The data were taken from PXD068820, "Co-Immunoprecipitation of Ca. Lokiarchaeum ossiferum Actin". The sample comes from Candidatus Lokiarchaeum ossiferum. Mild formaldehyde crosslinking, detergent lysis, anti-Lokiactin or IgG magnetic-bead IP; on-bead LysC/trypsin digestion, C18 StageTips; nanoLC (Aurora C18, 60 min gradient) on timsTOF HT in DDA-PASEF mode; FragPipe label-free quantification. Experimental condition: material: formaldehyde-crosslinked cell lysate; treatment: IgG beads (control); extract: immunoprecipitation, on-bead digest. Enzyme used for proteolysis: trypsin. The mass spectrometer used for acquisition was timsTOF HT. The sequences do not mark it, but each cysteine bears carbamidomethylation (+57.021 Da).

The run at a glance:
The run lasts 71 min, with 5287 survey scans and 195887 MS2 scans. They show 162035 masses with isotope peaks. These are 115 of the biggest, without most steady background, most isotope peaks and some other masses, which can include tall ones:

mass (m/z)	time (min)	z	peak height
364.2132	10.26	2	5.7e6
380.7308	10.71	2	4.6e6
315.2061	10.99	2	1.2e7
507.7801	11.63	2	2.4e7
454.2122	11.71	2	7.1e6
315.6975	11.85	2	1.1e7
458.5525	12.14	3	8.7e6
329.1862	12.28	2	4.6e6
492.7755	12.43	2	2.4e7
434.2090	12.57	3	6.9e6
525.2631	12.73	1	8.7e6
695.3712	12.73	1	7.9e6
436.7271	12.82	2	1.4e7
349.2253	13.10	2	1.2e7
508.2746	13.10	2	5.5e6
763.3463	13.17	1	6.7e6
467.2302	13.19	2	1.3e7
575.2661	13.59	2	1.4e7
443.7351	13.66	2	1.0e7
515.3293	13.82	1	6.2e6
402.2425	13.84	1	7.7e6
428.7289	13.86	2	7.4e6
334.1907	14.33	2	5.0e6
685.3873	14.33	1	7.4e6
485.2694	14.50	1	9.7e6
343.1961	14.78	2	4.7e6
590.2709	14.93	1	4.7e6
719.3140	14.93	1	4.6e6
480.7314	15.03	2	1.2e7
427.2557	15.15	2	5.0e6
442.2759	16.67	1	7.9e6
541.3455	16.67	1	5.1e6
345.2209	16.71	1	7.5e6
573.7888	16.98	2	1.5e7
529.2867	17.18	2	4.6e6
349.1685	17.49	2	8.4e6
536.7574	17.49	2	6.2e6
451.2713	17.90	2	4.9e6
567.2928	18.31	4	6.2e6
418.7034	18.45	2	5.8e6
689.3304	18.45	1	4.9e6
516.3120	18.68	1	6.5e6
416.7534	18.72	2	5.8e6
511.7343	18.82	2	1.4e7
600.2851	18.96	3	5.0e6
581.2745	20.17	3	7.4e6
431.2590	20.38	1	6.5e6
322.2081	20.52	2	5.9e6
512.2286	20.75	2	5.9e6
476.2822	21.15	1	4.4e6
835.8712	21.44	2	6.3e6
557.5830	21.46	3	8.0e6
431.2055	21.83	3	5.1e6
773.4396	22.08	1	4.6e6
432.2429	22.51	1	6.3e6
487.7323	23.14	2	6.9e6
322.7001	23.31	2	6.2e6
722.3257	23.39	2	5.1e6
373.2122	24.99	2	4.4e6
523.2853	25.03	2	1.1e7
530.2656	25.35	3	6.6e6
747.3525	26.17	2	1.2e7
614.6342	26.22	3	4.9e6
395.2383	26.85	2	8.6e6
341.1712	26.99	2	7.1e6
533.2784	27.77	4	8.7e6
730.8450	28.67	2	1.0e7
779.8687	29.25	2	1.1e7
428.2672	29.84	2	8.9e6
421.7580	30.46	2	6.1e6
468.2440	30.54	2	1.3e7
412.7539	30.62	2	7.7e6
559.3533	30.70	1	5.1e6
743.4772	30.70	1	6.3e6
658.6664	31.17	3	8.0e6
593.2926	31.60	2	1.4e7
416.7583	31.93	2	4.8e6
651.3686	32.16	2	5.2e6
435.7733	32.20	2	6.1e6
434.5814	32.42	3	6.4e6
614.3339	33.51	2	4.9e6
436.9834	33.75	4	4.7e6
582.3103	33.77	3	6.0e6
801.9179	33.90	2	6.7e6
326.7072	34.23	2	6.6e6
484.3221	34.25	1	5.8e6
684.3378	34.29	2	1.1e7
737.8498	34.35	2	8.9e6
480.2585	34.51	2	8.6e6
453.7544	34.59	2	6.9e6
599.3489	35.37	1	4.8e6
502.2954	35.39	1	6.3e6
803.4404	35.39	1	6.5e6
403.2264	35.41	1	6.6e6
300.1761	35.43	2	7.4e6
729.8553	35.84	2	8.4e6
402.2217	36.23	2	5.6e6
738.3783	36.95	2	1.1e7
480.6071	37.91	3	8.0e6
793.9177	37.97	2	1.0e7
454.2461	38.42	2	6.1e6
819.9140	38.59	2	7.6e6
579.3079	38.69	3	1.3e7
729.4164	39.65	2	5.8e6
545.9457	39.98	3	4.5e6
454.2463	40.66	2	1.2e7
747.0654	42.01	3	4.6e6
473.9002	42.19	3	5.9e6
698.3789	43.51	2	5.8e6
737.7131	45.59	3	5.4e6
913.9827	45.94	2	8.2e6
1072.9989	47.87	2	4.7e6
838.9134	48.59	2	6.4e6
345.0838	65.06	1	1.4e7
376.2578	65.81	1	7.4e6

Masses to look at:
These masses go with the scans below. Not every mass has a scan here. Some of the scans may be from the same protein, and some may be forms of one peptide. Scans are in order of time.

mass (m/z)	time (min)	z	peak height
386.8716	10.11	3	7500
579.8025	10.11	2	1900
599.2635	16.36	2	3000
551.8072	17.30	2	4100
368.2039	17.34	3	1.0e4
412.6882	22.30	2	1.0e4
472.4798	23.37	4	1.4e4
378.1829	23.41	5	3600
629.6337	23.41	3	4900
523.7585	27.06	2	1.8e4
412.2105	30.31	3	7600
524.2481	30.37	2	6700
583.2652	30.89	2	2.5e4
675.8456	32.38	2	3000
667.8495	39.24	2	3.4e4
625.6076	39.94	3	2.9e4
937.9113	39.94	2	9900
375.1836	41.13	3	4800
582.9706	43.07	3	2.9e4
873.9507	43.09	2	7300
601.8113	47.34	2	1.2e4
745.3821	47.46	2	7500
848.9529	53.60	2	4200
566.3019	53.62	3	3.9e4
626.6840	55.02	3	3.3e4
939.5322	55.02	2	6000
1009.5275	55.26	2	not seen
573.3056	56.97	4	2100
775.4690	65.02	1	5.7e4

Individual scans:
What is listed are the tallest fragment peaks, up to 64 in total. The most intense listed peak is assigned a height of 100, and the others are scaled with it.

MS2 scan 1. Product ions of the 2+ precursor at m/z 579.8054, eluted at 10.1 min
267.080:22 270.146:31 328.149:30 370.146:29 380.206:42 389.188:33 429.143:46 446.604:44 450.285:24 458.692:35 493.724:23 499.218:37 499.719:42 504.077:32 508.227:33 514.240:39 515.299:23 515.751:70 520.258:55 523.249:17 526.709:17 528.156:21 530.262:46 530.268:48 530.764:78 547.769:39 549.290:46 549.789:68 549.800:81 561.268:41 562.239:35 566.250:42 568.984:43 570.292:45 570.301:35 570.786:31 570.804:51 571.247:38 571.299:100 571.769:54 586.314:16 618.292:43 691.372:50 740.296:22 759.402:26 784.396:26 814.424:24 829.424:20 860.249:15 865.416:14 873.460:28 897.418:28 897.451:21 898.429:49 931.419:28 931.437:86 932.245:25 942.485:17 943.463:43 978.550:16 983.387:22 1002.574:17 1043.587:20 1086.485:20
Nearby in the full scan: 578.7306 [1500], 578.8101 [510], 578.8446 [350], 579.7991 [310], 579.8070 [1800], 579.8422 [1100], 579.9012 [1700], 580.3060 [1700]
Candidates: {"VKGDHGDRFK": "high"}
Protein: pyruvate, phosphate dikinase (NEF87_001511, A0ABY6HRP1)
Peaks accounted for:
y6(2+) 380.21
y3 450.29
b5-17 520.26
y9(2+) 530.27
precursor-18(2+) 570.80
precursor-17(2+) 571.30
y6 759.40
b8 865.42
y8 931.44

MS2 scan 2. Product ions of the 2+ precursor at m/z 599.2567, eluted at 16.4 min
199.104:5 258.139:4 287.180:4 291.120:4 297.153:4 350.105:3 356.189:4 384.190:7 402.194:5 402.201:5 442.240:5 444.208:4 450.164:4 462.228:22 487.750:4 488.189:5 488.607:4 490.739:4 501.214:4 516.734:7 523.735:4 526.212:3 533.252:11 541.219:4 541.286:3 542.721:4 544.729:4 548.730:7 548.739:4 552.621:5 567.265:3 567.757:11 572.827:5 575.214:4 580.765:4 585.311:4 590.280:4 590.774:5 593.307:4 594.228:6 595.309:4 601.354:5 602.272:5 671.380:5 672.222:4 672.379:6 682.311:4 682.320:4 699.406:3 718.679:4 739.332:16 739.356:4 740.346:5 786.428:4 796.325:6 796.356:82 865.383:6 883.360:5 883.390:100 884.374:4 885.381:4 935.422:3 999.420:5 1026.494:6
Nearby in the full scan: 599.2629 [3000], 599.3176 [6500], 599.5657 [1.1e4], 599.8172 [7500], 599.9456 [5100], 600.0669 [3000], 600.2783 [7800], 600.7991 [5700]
Candidates: {"TPM[+15.9949]SM[+15.9949]DDLQK": "low"}
Protein: pyruvate, phosphate dikinase (NEF87_001511, A0ABY6HRP1), if the peptide is right
Peaks accounted for:
b2 199.10
y9-64(2+) 516.73
y9(2+) 548.74
precursor-64(2+) 567.27
y8 999.42
Probably co-isolated: GGSISGGGYGSGGGK [z=2] - b5 402.20, y6 462.23, y8 682.32, y9 739.33, y10 796.36, y11 883.39

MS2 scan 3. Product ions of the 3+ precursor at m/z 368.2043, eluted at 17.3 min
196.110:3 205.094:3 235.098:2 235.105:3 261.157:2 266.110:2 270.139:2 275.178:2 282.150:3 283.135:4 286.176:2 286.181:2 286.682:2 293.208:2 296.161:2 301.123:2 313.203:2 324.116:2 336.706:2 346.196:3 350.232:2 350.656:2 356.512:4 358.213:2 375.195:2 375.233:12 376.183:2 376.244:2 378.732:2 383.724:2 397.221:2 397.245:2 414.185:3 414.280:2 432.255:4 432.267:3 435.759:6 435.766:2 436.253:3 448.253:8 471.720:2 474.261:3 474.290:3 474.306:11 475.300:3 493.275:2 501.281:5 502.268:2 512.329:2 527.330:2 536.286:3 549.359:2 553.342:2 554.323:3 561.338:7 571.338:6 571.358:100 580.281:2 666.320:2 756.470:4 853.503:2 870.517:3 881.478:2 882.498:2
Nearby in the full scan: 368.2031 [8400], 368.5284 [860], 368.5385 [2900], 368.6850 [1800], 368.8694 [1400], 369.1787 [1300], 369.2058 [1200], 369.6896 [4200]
Candidates: {"TMNGKPVTVR": "very high"}
Protein: pyruvate, phosphate dikinase (NEF87_001511, A0ABY6HRP1)
Peaks accounted for:
y5(2+) 286.18
y6(2+) 350.23
y3-17 358.21
y3 375.23
int. NGKP 397.22
int. PVTV 397.25
y8(2+) 435.76
y4 474.31
y9(2+) 501.28
y5-18 553.34
y5-17 554.32
y5 571.36
y7 756.47
y8-17 853.50
y8 870.52

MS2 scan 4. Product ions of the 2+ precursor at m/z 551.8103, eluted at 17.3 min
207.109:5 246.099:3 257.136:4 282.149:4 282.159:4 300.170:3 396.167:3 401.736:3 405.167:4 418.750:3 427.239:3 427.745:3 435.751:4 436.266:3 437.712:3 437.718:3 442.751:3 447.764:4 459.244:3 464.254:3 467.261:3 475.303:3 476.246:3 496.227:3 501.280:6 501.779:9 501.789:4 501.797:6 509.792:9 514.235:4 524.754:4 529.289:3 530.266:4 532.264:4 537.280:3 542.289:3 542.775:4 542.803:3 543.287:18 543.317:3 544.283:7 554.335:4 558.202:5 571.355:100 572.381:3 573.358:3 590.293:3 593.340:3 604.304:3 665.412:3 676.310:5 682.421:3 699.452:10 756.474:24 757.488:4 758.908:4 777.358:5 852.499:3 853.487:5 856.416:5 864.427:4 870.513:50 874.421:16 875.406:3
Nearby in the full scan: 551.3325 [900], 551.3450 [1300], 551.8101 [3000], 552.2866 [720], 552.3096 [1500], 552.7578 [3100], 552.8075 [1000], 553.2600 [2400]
The same neutral mass as scan 3, in a different charge state and at about the same time. Shared peaks include scan 3's y5, y7, y8 and y9(2+).
Candidates: {"TMNGKPVTVR": "very high"}
Protein: pyruvate, phosphate dikinase (NEF87_001511, A0ABY6HRP1)
Peaks accounted for:
y9(2+) 501.28
b5-18 514.24
b5 532.26
precursor-18(2+) 542.80
precursor-17(2+) 543.29
y5-17 554.34
y5 571.36
y6-17 682.42
y6 699.45
y7 756.47
y8-18 852.50
y8-17 853.49
y8 870.51

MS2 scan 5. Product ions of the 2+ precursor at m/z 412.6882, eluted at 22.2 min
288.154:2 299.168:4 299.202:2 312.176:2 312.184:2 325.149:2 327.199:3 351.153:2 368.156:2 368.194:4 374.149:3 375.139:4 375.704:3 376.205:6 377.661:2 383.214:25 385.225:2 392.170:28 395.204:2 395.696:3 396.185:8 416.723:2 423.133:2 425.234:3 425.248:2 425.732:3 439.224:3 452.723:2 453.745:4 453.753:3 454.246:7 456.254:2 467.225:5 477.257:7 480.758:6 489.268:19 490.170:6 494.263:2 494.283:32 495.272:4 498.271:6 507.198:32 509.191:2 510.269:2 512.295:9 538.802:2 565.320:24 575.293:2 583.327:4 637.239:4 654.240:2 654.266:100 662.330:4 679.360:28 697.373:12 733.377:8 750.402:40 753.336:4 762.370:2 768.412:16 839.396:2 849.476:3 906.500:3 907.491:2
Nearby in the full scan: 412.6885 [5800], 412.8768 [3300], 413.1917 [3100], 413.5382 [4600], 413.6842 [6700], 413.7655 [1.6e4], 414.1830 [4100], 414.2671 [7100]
Candidates: {"AVFDCGR": "high"}
Protein: pyruvate, phosphate dikinase (NEF87_001511, A0ABY6HRP1)
Peaks accounted for:
y3-17 375.14
y3 392.17
int. FDC 423.13
y4-17 490.17
y4 507.20
y5-17 637.24
y5 654.27
y6 753.34

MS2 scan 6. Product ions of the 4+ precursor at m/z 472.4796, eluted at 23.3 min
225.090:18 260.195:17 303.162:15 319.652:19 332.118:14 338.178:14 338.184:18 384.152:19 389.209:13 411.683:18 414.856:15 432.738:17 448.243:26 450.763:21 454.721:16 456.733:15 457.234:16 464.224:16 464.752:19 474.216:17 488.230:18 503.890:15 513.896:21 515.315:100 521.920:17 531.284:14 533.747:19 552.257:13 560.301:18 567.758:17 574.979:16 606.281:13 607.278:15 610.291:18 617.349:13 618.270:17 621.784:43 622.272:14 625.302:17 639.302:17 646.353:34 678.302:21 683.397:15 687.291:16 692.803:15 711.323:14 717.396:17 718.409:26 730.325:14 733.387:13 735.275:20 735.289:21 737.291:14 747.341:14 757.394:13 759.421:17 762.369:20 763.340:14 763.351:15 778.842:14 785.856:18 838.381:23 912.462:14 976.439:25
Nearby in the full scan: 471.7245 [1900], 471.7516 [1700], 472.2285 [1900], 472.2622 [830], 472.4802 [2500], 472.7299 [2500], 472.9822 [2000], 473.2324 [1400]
Candidates: {"HSLHYAEHHEMPSALK": "very high"}
Protein: pyruvate, phosphate dikinase (NEF87_001511, A0ABY6HRP1)
Peaks accounted for:
y2 260.20
b5(2+) 319.65
b3 338.18
y8(2+) 456.73
b4-18 457.23
b8(2+) 488.23
y5 515.32
y11(2+) 625.30
y6 646.35
y7-18 757.39
b13(2+) 778.84
b7 838.38
y8 912.46

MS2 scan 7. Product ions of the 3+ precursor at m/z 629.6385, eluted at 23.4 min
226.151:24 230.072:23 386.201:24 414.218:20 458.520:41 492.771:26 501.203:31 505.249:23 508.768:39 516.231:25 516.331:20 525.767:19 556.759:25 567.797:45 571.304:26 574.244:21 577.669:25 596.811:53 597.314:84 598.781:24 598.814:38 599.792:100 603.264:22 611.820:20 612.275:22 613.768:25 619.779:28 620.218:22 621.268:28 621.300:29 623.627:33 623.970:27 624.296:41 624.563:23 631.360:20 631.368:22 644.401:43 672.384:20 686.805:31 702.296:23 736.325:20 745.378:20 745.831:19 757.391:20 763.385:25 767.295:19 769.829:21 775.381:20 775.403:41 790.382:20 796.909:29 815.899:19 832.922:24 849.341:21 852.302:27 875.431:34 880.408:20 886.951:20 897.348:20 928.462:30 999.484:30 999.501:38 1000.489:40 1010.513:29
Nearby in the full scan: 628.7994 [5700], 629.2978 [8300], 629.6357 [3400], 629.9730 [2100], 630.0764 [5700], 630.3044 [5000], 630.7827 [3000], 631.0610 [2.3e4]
Candidates: {"HSLHYAEHHEMPSALK": "high"}
Protein: pyruvate, phosphate dikinase (NEF87_001511, A0ABY6HRP1)
Peaks accounted for:
b9(2+) 556.76
b10-18(2+) 612.28
b10(2+) 621.27
precursor-18(3+) 623.63
precursor-17(3+) 623.97
b11(2+) 686.81
y7-18 757.39
b13-18(2+) 769.83
y13(2+) 775.38
y7 775.40
y15(2+) 875.43

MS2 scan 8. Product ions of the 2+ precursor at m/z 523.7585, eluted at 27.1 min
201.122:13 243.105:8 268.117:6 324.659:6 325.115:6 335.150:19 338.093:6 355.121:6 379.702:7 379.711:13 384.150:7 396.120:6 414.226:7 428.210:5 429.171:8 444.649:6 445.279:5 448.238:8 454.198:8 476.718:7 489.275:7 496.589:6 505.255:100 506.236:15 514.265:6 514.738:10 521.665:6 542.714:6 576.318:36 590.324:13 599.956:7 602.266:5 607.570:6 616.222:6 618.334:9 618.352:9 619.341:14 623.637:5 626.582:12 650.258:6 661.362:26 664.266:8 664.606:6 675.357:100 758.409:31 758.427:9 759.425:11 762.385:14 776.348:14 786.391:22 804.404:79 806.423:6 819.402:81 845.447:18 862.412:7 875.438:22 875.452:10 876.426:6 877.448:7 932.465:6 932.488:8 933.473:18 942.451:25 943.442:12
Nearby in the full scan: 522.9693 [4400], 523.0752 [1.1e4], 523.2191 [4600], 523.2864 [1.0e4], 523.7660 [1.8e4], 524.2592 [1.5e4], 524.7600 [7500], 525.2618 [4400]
Candidates: {"NGAEGIGLCR": "very high"}
Protein: pyruvate, phosphate dikinase (NEF87_001511, A0ABY6HRP1)
Peaks accounted for:
b3 243.11
y2 335.15
b4-17 355.12
b5 429.17
y3 448.24
y4 505.26
y5 618.33
y6 675.36
y7-18 786.39
y7 804.40
y8 875.44
y9 932.47
Probably co-isolated: LSSPATLNSR [z=2] - b2 201.12, y4 489.28, y5 590.32, y6 661.36, y8 845.45

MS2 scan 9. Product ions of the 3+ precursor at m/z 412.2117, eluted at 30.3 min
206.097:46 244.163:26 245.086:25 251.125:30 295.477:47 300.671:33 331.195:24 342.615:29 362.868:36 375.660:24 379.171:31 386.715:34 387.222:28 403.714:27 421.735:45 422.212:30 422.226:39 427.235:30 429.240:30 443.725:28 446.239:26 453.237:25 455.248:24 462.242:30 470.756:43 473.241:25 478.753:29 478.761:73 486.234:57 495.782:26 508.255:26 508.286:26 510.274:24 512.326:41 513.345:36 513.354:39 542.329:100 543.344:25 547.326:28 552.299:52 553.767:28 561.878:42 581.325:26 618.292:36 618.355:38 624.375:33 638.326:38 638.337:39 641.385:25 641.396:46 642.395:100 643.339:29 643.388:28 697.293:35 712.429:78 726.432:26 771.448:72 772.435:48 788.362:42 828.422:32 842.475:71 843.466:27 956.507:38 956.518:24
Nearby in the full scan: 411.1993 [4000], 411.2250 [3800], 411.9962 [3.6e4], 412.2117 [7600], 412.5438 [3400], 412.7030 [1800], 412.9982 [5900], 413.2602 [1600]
Candidates: {"MFNAEERLPK": "very high"}
Protein: pyruvate, phosphate dikinase (NEF87_001511, A0ABY6HRP1)
Peaks accounted for:
y2 244.16
a2 251.13
y7(2+) 421.74
y8(2+) 478.76
int. AEER 486.23
y4 513.35
y9(2+) 552.30
y5-18 624.38
y5 642.40
y6 771.45
y7 842.48
y8 956.52

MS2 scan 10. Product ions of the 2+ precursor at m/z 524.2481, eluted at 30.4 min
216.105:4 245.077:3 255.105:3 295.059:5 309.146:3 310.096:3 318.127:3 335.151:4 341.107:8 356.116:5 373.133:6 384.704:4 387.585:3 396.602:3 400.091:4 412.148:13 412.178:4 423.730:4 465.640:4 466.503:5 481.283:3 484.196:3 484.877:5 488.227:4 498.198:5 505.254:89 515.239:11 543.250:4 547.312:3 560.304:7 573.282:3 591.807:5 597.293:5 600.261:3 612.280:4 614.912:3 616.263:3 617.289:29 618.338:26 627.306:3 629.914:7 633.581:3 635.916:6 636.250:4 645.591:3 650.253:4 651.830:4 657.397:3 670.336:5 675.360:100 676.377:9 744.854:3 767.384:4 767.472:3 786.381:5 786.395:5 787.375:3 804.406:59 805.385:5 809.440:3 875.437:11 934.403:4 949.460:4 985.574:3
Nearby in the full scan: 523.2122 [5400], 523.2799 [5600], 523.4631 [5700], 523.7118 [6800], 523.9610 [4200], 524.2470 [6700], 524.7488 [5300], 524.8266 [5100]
Relative to scan 8, this peptide measures about 0.98 Da heavier. Shared peaks include scan 8's y2, y4, y5, y6, y7 and y8.
Candidates: {"N[+0.9840]GAEGIGLCR": "very high"}
Protein: pyruvate, phosphate dikinase (NEF87_001511, A0ABY6HRP1)
Peaks accounted for:
y2-17 318.13
y2 335.15
b4 373.13
b5-18 412.15
y4-17 488.23
y4 505.25
precursor-18(2+) 515.24
b7 600.26
y5 618.34
y6 675.36
y7-18 786.40
y7-17 787.38
y7 804.41
y8 875.44

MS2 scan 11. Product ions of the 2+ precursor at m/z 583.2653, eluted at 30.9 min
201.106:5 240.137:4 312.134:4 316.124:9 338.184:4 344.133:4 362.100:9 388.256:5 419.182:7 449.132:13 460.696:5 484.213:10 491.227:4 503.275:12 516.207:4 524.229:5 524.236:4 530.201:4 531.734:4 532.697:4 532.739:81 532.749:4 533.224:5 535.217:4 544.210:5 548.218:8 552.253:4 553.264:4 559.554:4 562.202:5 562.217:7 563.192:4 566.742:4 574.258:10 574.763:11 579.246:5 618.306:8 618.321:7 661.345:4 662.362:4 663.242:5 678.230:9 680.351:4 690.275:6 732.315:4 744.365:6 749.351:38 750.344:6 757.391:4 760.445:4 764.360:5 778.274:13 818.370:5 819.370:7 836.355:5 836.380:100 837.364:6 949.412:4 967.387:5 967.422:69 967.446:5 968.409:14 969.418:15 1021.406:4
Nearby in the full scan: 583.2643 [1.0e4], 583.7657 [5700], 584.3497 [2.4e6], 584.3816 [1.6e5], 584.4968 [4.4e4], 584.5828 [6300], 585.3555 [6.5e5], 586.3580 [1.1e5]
Candidates: {"TPMSMDDLQK": "very high"}
Protein: pyruvate, phosphate dikinase (NEF87_001511, A0ABY6HRP1)
Peaks accounted for:
b3-18 312.13
int. MDD 362.10
y3 388.26
int. SMDD 449.13
y8(2+) 484.21
y4 503.28
y9-17(2+) 524.23
b5-18 530.20
y9(2+) 532.74
b5 548.22
int. PMSMD 562.20
precursor-18(2+) 574.26
precursor-18(2+)+i 574.76
y5 618.31
b6 663.24
y6-17 732.32
y6 749.35
b7 778.27
y7-18 818.37
y7 836.38
y8-18 949.41
y8 967.42

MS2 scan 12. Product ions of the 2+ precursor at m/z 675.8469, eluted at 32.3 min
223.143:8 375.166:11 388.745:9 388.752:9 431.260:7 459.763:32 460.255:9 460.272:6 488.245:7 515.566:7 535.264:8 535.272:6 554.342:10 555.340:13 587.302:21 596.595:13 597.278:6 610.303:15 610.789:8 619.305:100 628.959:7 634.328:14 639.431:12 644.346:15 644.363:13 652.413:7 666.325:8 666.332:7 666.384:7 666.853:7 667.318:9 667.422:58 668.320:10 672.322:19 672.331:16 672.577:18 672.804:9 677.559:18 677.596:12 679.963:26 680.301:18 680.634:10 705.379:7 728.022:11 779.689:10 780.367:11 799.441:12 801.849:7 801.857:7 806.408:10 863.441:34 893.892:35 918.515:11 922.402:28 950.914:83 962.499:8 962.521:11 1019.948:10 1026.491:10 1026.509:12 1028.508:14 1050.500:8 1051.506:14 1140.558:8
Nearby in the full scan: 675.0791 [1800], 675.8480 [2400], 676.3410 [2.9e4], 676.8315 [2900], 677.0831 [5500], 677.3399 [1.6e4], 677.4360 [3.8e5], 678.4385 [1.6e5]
Candidates: {"IPNYGTAVNVM[+15.9949]R": "very high"}
Protein: pyruvate, phosphate dikinase (NEF87_001511, A0ABY6HRP1)
Peaks accounted for:
int. PNY 375.17
a4 460.26
b4 488.25
y4 535.26
y11-64(2+) 587.30
y11-18(2+) 610.30
y11-17(2+) 610.79
y11(2+) 619.31
y5 634.33
y6 705.38
y8-64 799.44
y7 806.41
y8 863.44
y9 1026.51
y10 1140.56

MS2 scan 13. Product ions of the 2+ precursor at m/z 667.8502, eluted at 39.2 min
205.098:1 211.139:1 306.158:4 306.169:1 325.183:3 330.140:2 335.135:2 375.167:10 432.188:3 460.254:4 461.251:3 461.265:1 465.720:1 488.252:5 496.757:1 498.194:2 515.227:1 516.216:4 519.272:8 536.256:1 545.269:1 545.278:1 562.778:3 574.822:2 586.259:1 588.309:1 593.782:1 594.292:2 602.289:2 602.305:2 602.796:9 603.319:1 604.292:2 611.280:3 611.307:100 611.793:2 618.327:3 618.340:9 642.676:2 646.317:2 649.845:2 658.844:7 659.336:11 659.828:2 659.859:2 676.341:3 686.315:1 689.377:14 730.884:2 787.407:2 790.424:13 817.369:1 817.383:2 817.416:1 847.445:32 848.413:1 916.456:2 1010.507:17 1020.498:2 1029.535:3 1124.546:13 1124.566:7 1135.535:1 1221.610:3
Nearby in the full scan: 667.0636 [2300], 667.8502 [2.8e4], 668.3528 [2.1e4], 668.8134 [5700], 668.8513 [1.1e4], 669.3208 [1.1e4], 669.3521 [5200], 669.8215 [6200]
Relative to scan 12, the neutral mass is about 15.99 Da lighter. The peaks in common include that scan's b4. Shifted by that mass: scan 12's y4 to 519.27, y5 to 618.34, y6 to 689.38, y7 to 790.42, y8 to 847.45.
Candidates: {"IPNYGTAVNVMR": "very high"}
Protein: pyruvate, phosphate dikinase (NEF87_001511, A0ABY6HRP1)
Peaks accounted for:
y2 306.16
b3 325.18
int. NYG 335.14
int. PNY 375.17
int. PNYG 432.19
a4 460.25
b4 488.25
y9-18(2+) 496.76
y4 519.27
b5 545.27
y10(2+) 562.78
y11-18(2+) 602.31
y11-17(2+) 602.80
y11(2+) 611.31
a6 618.33
y5 618.34
b6 646.32
precursor-18(2+) 658.84
precursor-17(2+) 659.34
y6 689.38
y7 790.42
y8 847.45
y9 1010.51
b10 1029.54
y10 1124.55
y11 1221.61

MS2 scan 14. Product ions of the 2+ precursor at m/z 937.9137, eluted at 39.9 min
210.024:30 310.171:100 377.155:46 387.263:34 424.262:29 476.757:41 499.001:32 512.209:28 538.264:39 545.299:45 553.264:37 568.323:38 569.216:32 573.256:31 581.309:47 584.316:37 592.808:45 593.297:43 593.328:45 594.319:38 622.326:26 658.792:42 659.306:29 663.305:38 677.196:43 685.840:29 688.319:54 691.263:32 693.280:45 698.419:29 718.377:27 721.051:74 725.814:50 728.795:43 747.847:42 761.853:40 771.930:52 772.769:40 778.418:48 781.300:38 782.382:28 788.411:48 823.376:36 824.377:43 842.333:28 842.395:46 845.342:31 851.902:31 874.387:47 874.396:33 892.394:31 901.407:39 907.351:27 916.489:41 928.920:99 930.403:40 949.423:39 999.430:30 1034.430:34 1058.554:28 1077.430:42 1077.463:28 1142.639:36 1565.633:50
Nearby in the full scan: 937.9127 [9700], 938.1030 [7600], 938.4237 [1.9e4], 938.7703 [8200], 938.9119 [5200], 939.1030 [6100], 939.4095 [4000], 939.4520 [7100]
Candidates: {"ETGREPYDEIMEDYK": "high"}
Protein: pyruvate, phosphate dikinase (NEF87_001511, A0ABY6HRP1)
Peaks accounted for:
y2 310.17
b5 573.26
b12(2+) 725.81
precursor-18(2+) 928.92
b8-18 930.40
b9 1077.46
b13 1565.63

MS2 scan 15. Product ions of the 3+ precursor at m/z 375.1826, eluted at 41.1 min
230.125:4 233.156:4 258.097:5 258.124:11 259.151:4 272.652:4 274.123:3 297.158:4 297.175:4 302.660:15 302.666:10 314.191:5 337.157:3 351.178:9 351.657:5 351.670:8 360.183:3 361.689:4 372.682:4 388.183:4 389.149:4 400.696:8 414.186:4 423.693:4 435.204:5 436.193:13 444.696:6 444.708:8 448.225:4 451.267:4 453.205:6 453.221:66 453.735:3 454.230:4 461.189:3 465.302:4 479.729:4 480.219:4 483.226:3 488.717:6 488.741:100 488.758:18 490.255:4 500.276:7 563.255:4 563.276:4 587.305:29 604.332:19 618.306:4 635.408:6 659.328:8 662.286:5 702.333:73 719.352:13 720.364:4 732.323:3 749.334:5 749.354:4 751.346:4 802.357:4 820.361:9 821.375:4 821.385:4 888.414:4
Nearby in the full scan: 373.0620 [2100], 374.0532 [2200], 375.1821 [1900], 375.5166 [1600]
Candidates: {"FAWDSWRR": "very high"}
Protein: pyruvate, phosphate dikinase (NEF87_001511, A0ABY6HRP1)
Peaks accounted for:
int. AW 258.12
y3(2+) 259.15
y4(2+) 302.67
y2-17 314.19
y5-18(2+) 351.18
y5-17(2+) 351.67
y5(2+) 360.18
y6-17(2+) 444.71
y6(2+) 453.22
y7-18(2+) 479.73
y7-17(2+) 480.22
y7(2+) 488.74
y3-17 500.28
y4-17 587.31
y4 604.33
y5-17 702.33
y5 719.35
y6-17 888.41

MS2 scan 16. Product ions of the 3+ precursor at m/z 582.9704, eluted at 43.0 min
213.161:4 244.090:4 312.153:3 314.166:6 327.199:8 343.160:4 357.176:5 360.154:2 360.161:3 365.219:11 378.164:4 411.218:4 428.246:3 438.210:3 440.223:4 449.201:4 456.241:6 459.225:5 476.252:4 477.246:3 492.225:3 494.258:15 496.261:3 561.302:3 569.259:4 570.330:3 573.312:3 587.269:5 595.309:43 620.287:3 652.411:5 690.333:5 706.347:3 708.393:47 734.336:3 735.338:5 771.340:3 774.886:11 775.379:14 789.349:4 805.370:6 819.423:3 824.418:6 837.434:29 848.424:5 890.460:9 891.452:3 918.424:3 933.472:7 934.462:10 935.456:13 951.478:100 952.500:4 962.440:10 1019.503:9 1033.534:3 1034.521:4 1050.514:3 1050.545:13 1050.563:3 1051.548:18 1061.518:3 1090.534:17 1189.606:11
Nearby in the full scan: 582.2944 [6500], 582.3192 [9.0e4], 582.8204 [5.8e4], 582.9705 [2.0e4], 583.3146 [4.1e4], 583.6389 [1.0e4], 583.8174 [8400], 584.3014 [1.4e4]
Candidates: {"VVDMIVAESLEEREK": "very high"}
Protein: pyruvate, phosphate dikinase (NEF87_001511, A0ABY6HRP1)
Peaks accounted for:
int. DMI 360.16
int. VDMI 459.23
y4 561.30
y10(2+) 595.31
y5 690.33
y13(2+) 774.89
y14(2+) 824.42
y7 890.46
y8 1019.50
y9 1090.53
y10 1189.61

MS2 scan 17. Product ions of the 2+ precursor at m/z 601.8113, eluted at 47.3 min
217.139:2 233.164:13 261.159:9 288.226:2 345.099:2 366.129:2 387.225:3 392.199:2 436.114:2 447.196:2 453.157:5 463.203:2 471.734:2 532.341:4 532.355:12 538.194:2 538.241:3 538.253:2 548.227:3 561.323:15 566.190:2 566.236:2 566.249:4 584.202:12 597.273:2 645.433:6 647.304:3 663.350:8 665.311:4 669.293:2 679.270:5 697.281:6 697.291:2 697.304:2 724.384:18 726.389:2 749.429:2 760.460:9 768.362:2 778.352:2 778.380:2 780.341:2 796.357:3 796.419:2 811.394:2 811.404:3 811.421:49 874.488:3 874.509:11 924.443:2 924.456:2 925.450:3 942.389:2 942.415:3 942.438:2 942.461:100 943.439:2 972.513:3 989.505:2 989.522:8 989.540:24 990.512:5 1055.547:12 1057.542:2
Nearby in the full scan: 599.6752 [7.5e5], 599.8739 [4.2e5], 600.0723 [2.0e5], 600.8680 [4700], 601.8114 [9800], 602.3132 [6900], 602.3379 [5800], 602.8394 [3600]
Candidates: {"FIMSYSDIVK": "very high"}
Protein: pyruvate, phosphate dikinase (NEF87_001511, A0ABY6HRP1)
Peaks accounted for:
a2 233.16
b2 261.16
int. YSD 366.13
b3 392.20
y8(2+) 471.73
y5 561.32
y6 724.38
y7 811.42
y8-18 924.46
y8 942.46
y9 1055.55

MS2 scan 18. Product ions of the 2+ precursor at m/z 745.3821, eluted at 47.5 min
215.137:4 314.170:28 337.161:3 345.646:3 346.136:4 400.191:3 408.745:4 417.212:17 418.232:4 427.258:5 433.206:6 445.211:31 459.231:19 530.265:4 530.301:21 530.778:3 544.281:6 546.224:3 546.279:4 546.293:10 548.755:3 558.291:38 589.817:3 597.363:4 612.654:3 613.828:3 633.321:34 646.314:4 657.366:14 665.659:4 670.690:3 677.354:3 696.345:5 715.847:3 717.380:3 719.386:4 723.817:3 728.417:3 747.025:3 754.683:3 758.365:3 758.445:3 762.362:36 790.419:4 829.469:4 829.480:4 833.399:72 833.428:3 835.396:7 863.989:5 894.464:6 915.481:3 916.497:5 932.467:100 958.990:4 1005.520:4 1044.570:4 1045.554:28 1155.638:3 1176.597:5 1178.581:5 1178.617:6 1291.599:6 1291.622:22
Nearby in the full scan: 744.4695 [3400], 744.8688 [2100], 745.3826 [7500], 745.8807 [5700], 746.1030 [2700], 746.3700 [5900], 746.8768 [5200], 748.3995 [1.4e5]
Against scan 16, the neutral mass is about 257.14 Da lighter. Shifted by that mass, divided by the ion's charge: that scan's y7 to 633.32 (y5 here), y8 to 762.36 (y6 here), y9 to 833.40 (y7 here), y10 to 932.47 (y8 here), y13(2+) to 646.31 (y11(2+) here).
Candidates: {"VVDMIVAESLEER": "very high"}
Protein: pyruvate, phosphate dikinase (NEF87_001511, A0ABY6HRP1)
Peaks accounted for:
b3 314.17
y3 433.21
b4 445.21
int. VDMI 459.23
a5 530.30
y4 546.29
b5 558.29
y5 633.32
y11(2+) 646.31
b6 657.37
y6 762.36
y7 833.40
y8 932.47
y9 1045.55
y10 1176.60
y11 1291.62

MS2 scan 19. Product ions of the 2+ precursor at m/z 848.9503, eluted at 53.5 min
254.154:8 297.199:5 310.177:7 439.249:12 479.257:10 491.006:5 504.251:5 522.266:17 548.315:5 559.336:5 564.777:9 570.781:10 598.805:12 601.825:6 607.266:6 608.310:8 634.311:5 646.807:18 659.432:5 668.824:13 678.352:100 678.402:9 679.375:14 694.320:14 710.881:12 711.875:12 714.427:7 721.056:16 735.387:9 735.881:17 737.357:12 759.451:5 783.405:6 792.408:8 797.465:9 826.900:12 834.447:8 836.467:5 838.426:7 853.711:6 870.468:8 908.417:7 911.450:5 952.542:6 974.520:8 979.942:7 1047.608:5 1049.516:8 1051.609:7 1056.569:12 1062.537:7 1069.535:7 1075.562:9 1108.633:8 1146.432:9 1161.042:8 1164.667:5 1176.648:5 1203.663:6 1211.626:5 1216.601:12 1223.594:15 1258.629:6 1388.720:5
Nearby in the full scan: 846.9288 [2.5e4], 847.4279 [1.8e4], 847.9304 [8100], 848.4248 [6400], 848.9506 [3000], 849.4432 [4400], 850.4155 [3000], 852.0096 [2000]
Candidates: {"LLDPPLHEFLPDYK": "very high"}
Protein: pyruvate, phosphate dikinase (NEF87_001511, A0ABY6HRP1)
Peaks accounted for:
y2 310.18
b4 439.25
y4-18 504.25
y4 522.27
y11(2+) 678.35
y12(2+) 735.88
y13-18(2+) 783.41
y13(2+) 792.41
y7 911.45
y10 1258.63

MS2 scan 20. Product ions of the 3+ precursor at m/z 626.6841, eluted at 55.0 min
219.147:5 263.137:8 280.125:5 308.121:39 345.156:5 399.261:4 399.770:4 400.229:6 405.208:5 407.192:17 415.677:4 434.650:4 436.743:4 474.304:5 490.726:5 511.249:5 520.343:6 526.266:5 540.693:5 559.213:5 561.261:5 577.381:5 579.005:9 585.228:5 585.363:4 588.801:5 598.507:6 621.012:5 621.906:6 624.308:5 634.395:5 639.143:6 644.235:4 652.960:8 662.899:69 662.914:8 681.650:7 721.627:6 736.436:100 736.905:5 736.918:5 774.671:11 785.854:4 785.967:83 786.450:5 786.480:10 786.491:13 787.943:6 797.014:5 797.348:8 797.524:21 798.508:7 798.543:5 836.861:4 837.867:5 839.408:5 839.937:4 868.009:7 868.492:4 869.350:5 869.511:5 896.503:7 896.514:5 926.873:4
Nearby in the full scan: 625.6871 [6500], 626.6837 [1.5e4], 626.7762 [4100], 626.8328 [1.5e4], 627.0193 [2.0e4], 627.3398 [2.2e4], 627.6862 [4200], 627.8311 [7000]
Candidates: {"SGYVFGDINKPLLLSVR": "high"}
Protein: pyruvate, phosphate dikinase (NEF87_001511, A0ABY6HRP1)
Peaks accounted for:
int. YV 263.14
a3 280.13
b3 308.12
y7(2+) 399.26
b4 407.19
y4 474.30
y9(2+) 520.34
precursor-17(3+) 621.01
y11(2+) 634.40
y12(2+) 662.90
y13(2+) 736.44
y14(2+) 785.97
y7 797.52

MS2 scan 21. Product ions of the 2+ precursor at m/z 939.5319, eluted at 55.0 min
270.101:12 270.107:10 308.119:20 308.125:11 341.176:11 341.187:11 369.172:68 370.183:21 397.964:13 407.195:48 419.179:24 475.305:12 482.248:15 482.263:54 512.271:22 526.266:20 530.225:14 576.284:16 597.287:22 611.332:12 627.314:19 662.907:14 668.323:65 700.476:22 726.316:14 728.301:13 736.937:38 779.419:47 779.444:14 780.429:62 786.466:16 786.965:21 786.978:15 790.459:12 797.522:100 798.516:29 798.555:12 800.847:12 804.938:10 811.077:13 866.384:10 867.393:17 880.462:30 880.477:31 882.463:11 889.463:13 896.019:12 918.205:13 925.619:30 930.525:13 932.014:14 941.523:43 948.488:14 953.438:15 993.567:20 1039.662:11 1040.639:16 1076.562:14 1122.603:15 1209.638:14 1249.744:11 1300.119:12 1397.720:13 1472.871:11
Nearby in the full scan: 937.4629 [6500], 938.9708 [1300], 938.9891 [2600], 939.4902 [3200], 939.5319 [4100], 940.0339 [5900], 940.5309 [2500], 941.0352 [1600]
Same neutral mass as scan 20, at another charge and at about the same time. Recurring here: scan 20's b3, b4, y7 and y12(2+).
Candidates: {"SGYVFGDINKPLLLSVR": "very high"}
Protein: pyruvate, phosphate dikinase (NEF87_001511, A0ABY6HRP1)
Peaks accounted for:
b3 308.13
b4 407.20
y12(2+) 662.91
y6 700.48
b7 726.32
y7 797.52
y16(2+) 896.02
y8 925.62
precursor-18(2+) 930.53
b9 953.44
y9 1039.66
y11-18 1249.74

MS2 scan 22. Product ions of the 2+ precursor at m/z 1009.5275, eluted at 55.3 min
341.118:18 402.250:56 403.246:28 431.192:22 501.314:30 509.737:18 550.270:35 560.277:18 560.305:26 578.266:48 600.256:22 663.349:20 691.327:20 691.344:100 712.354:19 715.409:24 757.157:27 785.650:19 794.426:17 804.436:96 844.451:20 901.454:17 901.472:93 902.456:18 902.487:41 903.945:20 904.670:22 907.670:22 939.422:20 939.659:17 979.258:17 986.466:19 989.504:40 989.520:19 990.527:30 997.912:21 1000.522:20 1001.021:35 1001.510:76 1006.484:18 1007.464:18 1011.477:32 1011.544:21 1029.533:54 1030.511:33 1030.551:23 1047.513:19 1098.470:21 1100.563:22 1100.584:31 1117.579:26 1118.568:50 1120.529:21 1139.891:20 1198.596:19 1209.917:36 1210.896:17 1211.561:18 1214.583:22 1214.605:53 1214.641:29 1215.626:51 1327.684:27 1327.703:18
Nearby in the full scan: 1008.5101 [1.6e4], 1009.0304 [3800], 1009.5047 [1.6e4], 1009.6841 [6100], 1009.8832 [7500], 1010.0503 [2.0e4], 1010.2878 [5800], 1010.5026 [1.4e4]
Candidates: {"IMGEFLINAQGEDVVAGVR": "very high"}
Protein: pyruvate, phosphate dikinase (NEF87_001511, A0ABY6HRP1)
Peaks accounted for:
y4 402.25
b4 431.19
y5 501.31
a5 550.27
b5 578.27
a6 663.35
b6 691.34
y7 715.41
y15(2+) 794.43
b7 804.44
y8 844.45
b8-17 901.45
y9 901.47
b8-17+i 902.46
b9 989.52
precursor-18(2+) 1000.52
precursor-17(2+) 1001.02
y10 1029.53
y11 1100.56
b10 1117.58
y12 1214.61
y13 1327.70

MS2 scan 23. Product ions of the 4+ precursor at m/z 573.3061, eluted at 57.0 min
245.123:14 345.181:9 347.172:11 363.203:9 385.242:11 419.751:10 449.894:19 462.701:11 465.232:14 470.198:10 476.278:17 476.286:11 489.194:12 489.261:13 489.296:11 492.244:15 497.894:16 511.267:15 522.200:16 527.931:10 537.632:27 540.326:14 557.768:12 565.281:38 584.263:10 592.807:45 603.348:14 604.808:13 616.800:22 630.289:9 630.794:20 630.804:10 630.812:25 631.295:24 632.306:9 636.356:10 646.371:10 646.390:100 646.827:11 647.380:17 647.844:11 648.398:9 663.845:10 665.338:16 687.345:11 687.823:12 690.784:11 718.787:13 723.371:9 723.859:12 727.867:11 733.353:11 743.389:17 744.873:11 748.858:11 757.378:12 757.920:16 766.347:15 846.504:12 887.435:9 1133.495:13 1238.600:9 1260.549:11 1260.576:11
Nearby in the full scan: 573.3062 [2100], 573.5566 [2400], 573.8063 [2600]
Candidates: {"KETKPEDFPGMIASIGILTSR": "high"}
Protein: pyruvate, phosphate dikinase (NEF87_001511, A0ABY6HRP1)
Peaks accounted for:
y2-17 245.12
y3 363.20
y4 476.29
b10(2+) 565.28
b11(2+) 630.80
y6 646.39
b12(2+) 687.35
b14-18(2+) 757.38
y8 846.50
b11 1260.58

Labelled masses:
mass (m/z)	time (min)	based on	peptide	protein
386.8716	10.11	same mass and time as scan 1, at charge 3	VKGDHGDRFK	pyruvate, phosphate dikinase (A0ABY6HRP1)
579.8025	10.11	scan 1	VKGDHGDRFK	pyruvate, phosphate dikinase (A0ABY6HRP1)
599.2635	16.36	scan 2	TPM[+15.9949]SM[+15.9949]DDLQK (uncertain)	pyruvate, phosphate dikinase (A0ABY6HRP1), if the peptide is right
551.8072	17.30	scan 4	TMNGKPVTVR	pyruvate, phosphate dikinase (A0ABY6HRP1)
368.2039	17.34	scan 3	TMNGKPVTVR	pyruvate, phosphate dikinase (A0ABY6HRP1)
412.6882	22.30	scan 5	AVFDCGR	pyruvate, phosphate dikinase (A0ABY6HRP1)
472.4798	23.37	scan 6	HSLHYAEHHEMPSALK	pyruvate, phosphate dikinase (A0ABY6HRP1)
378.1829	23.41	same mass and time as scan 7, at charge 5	HSLHYAEHHEMPSALK	pyruvate, phosphate dikinase (A0ABY6HRP1)
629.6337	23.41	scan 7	HSLHYAEHHEMPSALK	pyruvate, phosphate dikinase (A0ABY6HRP1)
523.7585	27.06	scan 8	NGAEGIGLCR	pyruvate, phosphate dikinase (A0ABY6HRP1)
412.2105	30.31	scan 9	MFNAEERLPK	pyruvate, phosphate dikinase (A0ABY6HRP1)
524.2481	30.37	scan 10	N[+0.9840]GAEGIGLCR	pyruvate, phosphate dikinase (A0ABY6HRP1)
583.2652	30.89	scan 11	TPMSMDDLQK	pyruvate, phosphate dikinase (A0ABY6HRP1)
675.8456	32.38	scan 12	IPNYGTAVNVM[+15.9949]R	pyruvate, phosphate dikinase (A0ABY6HRP1)
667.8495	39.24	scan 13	IPNYGTAVNVMR	pyruvate, phosphate dikinase (A0ABY6HRP1)
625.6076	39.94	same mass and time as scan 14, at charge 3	ETGREPYDEIMEDYK	pyruvate, phosphate dikinase (A0ABY6HRP1)
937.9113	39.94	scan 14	ETGREPYDEIMEDYK	pyruvate, phosphate dikinase (A0ABY6HRP1)
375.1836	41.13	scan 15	FAWDSWRR	pyruvate, phosphate dikinase (A0ABY6HRP1)
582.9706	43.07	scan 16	VVDMIVAESLEEREK	pyruvate, phosphate dikinase (A0ABY6HRP1)
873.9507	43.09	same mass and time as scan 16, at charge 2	VVDMIVAESLEEREK	pyruvate, phosphate dikinase (A0ABY6HRP1)
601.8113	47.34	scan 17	FIMSYSDIVK	pyruvate, phosphate dikinase (A0ABY6HRP1)
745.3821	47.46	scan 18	VVDMIVAESLEER	pyruvate, phosphate dikinase (A0ABY6HRP1)
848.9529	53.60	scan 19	LLDPPLHEFLPDYK	pyruvate, phosphate dikinase (A0ABY6HRP1)
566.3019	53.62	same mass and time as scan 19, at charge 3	LLDPPLHEFLPDYK	pyruvate, phosphate dikinase (A0ABY6HRP1)
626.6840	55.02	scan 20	SGYVFGDINKPLLLSVR	pyruvate, phosphate dikinase (A0ABY6HRP1)
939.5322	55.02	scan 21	SGYVFGDINKPLLLSVR	pyruvate, phosphate dikinase (A0ABY6HRP1)
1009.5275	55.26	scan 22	IMGEFLINAQGEDVVAGVR	pyruvate, phosphate dikinase (A0ABY6HRP1)
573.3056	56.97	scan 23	KETKPEDFPGMIASIGILTSR	pyruvate, phosphate dikinase (A0ABY6HRP1)
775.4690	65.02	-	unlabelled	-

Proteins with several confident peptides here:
- Scans 1, 3, 4, 5, 6, 7, 8, 9, 10, 11, 12, 13, 14, 15, 16, 17, 18, 19, 20, 21, 22 and 23: 17 peptides of pyruvate, phosphate dikinase (NEF87_001511, A0ABY6HRP1). These scans cover residues 55-70, 84-100, 134-166, 234-245, 272-300, 409-415, 431-451, 555-564, 568-592, 611-634 and 645-654 of its 894 residues. Scan 2 may belong here too.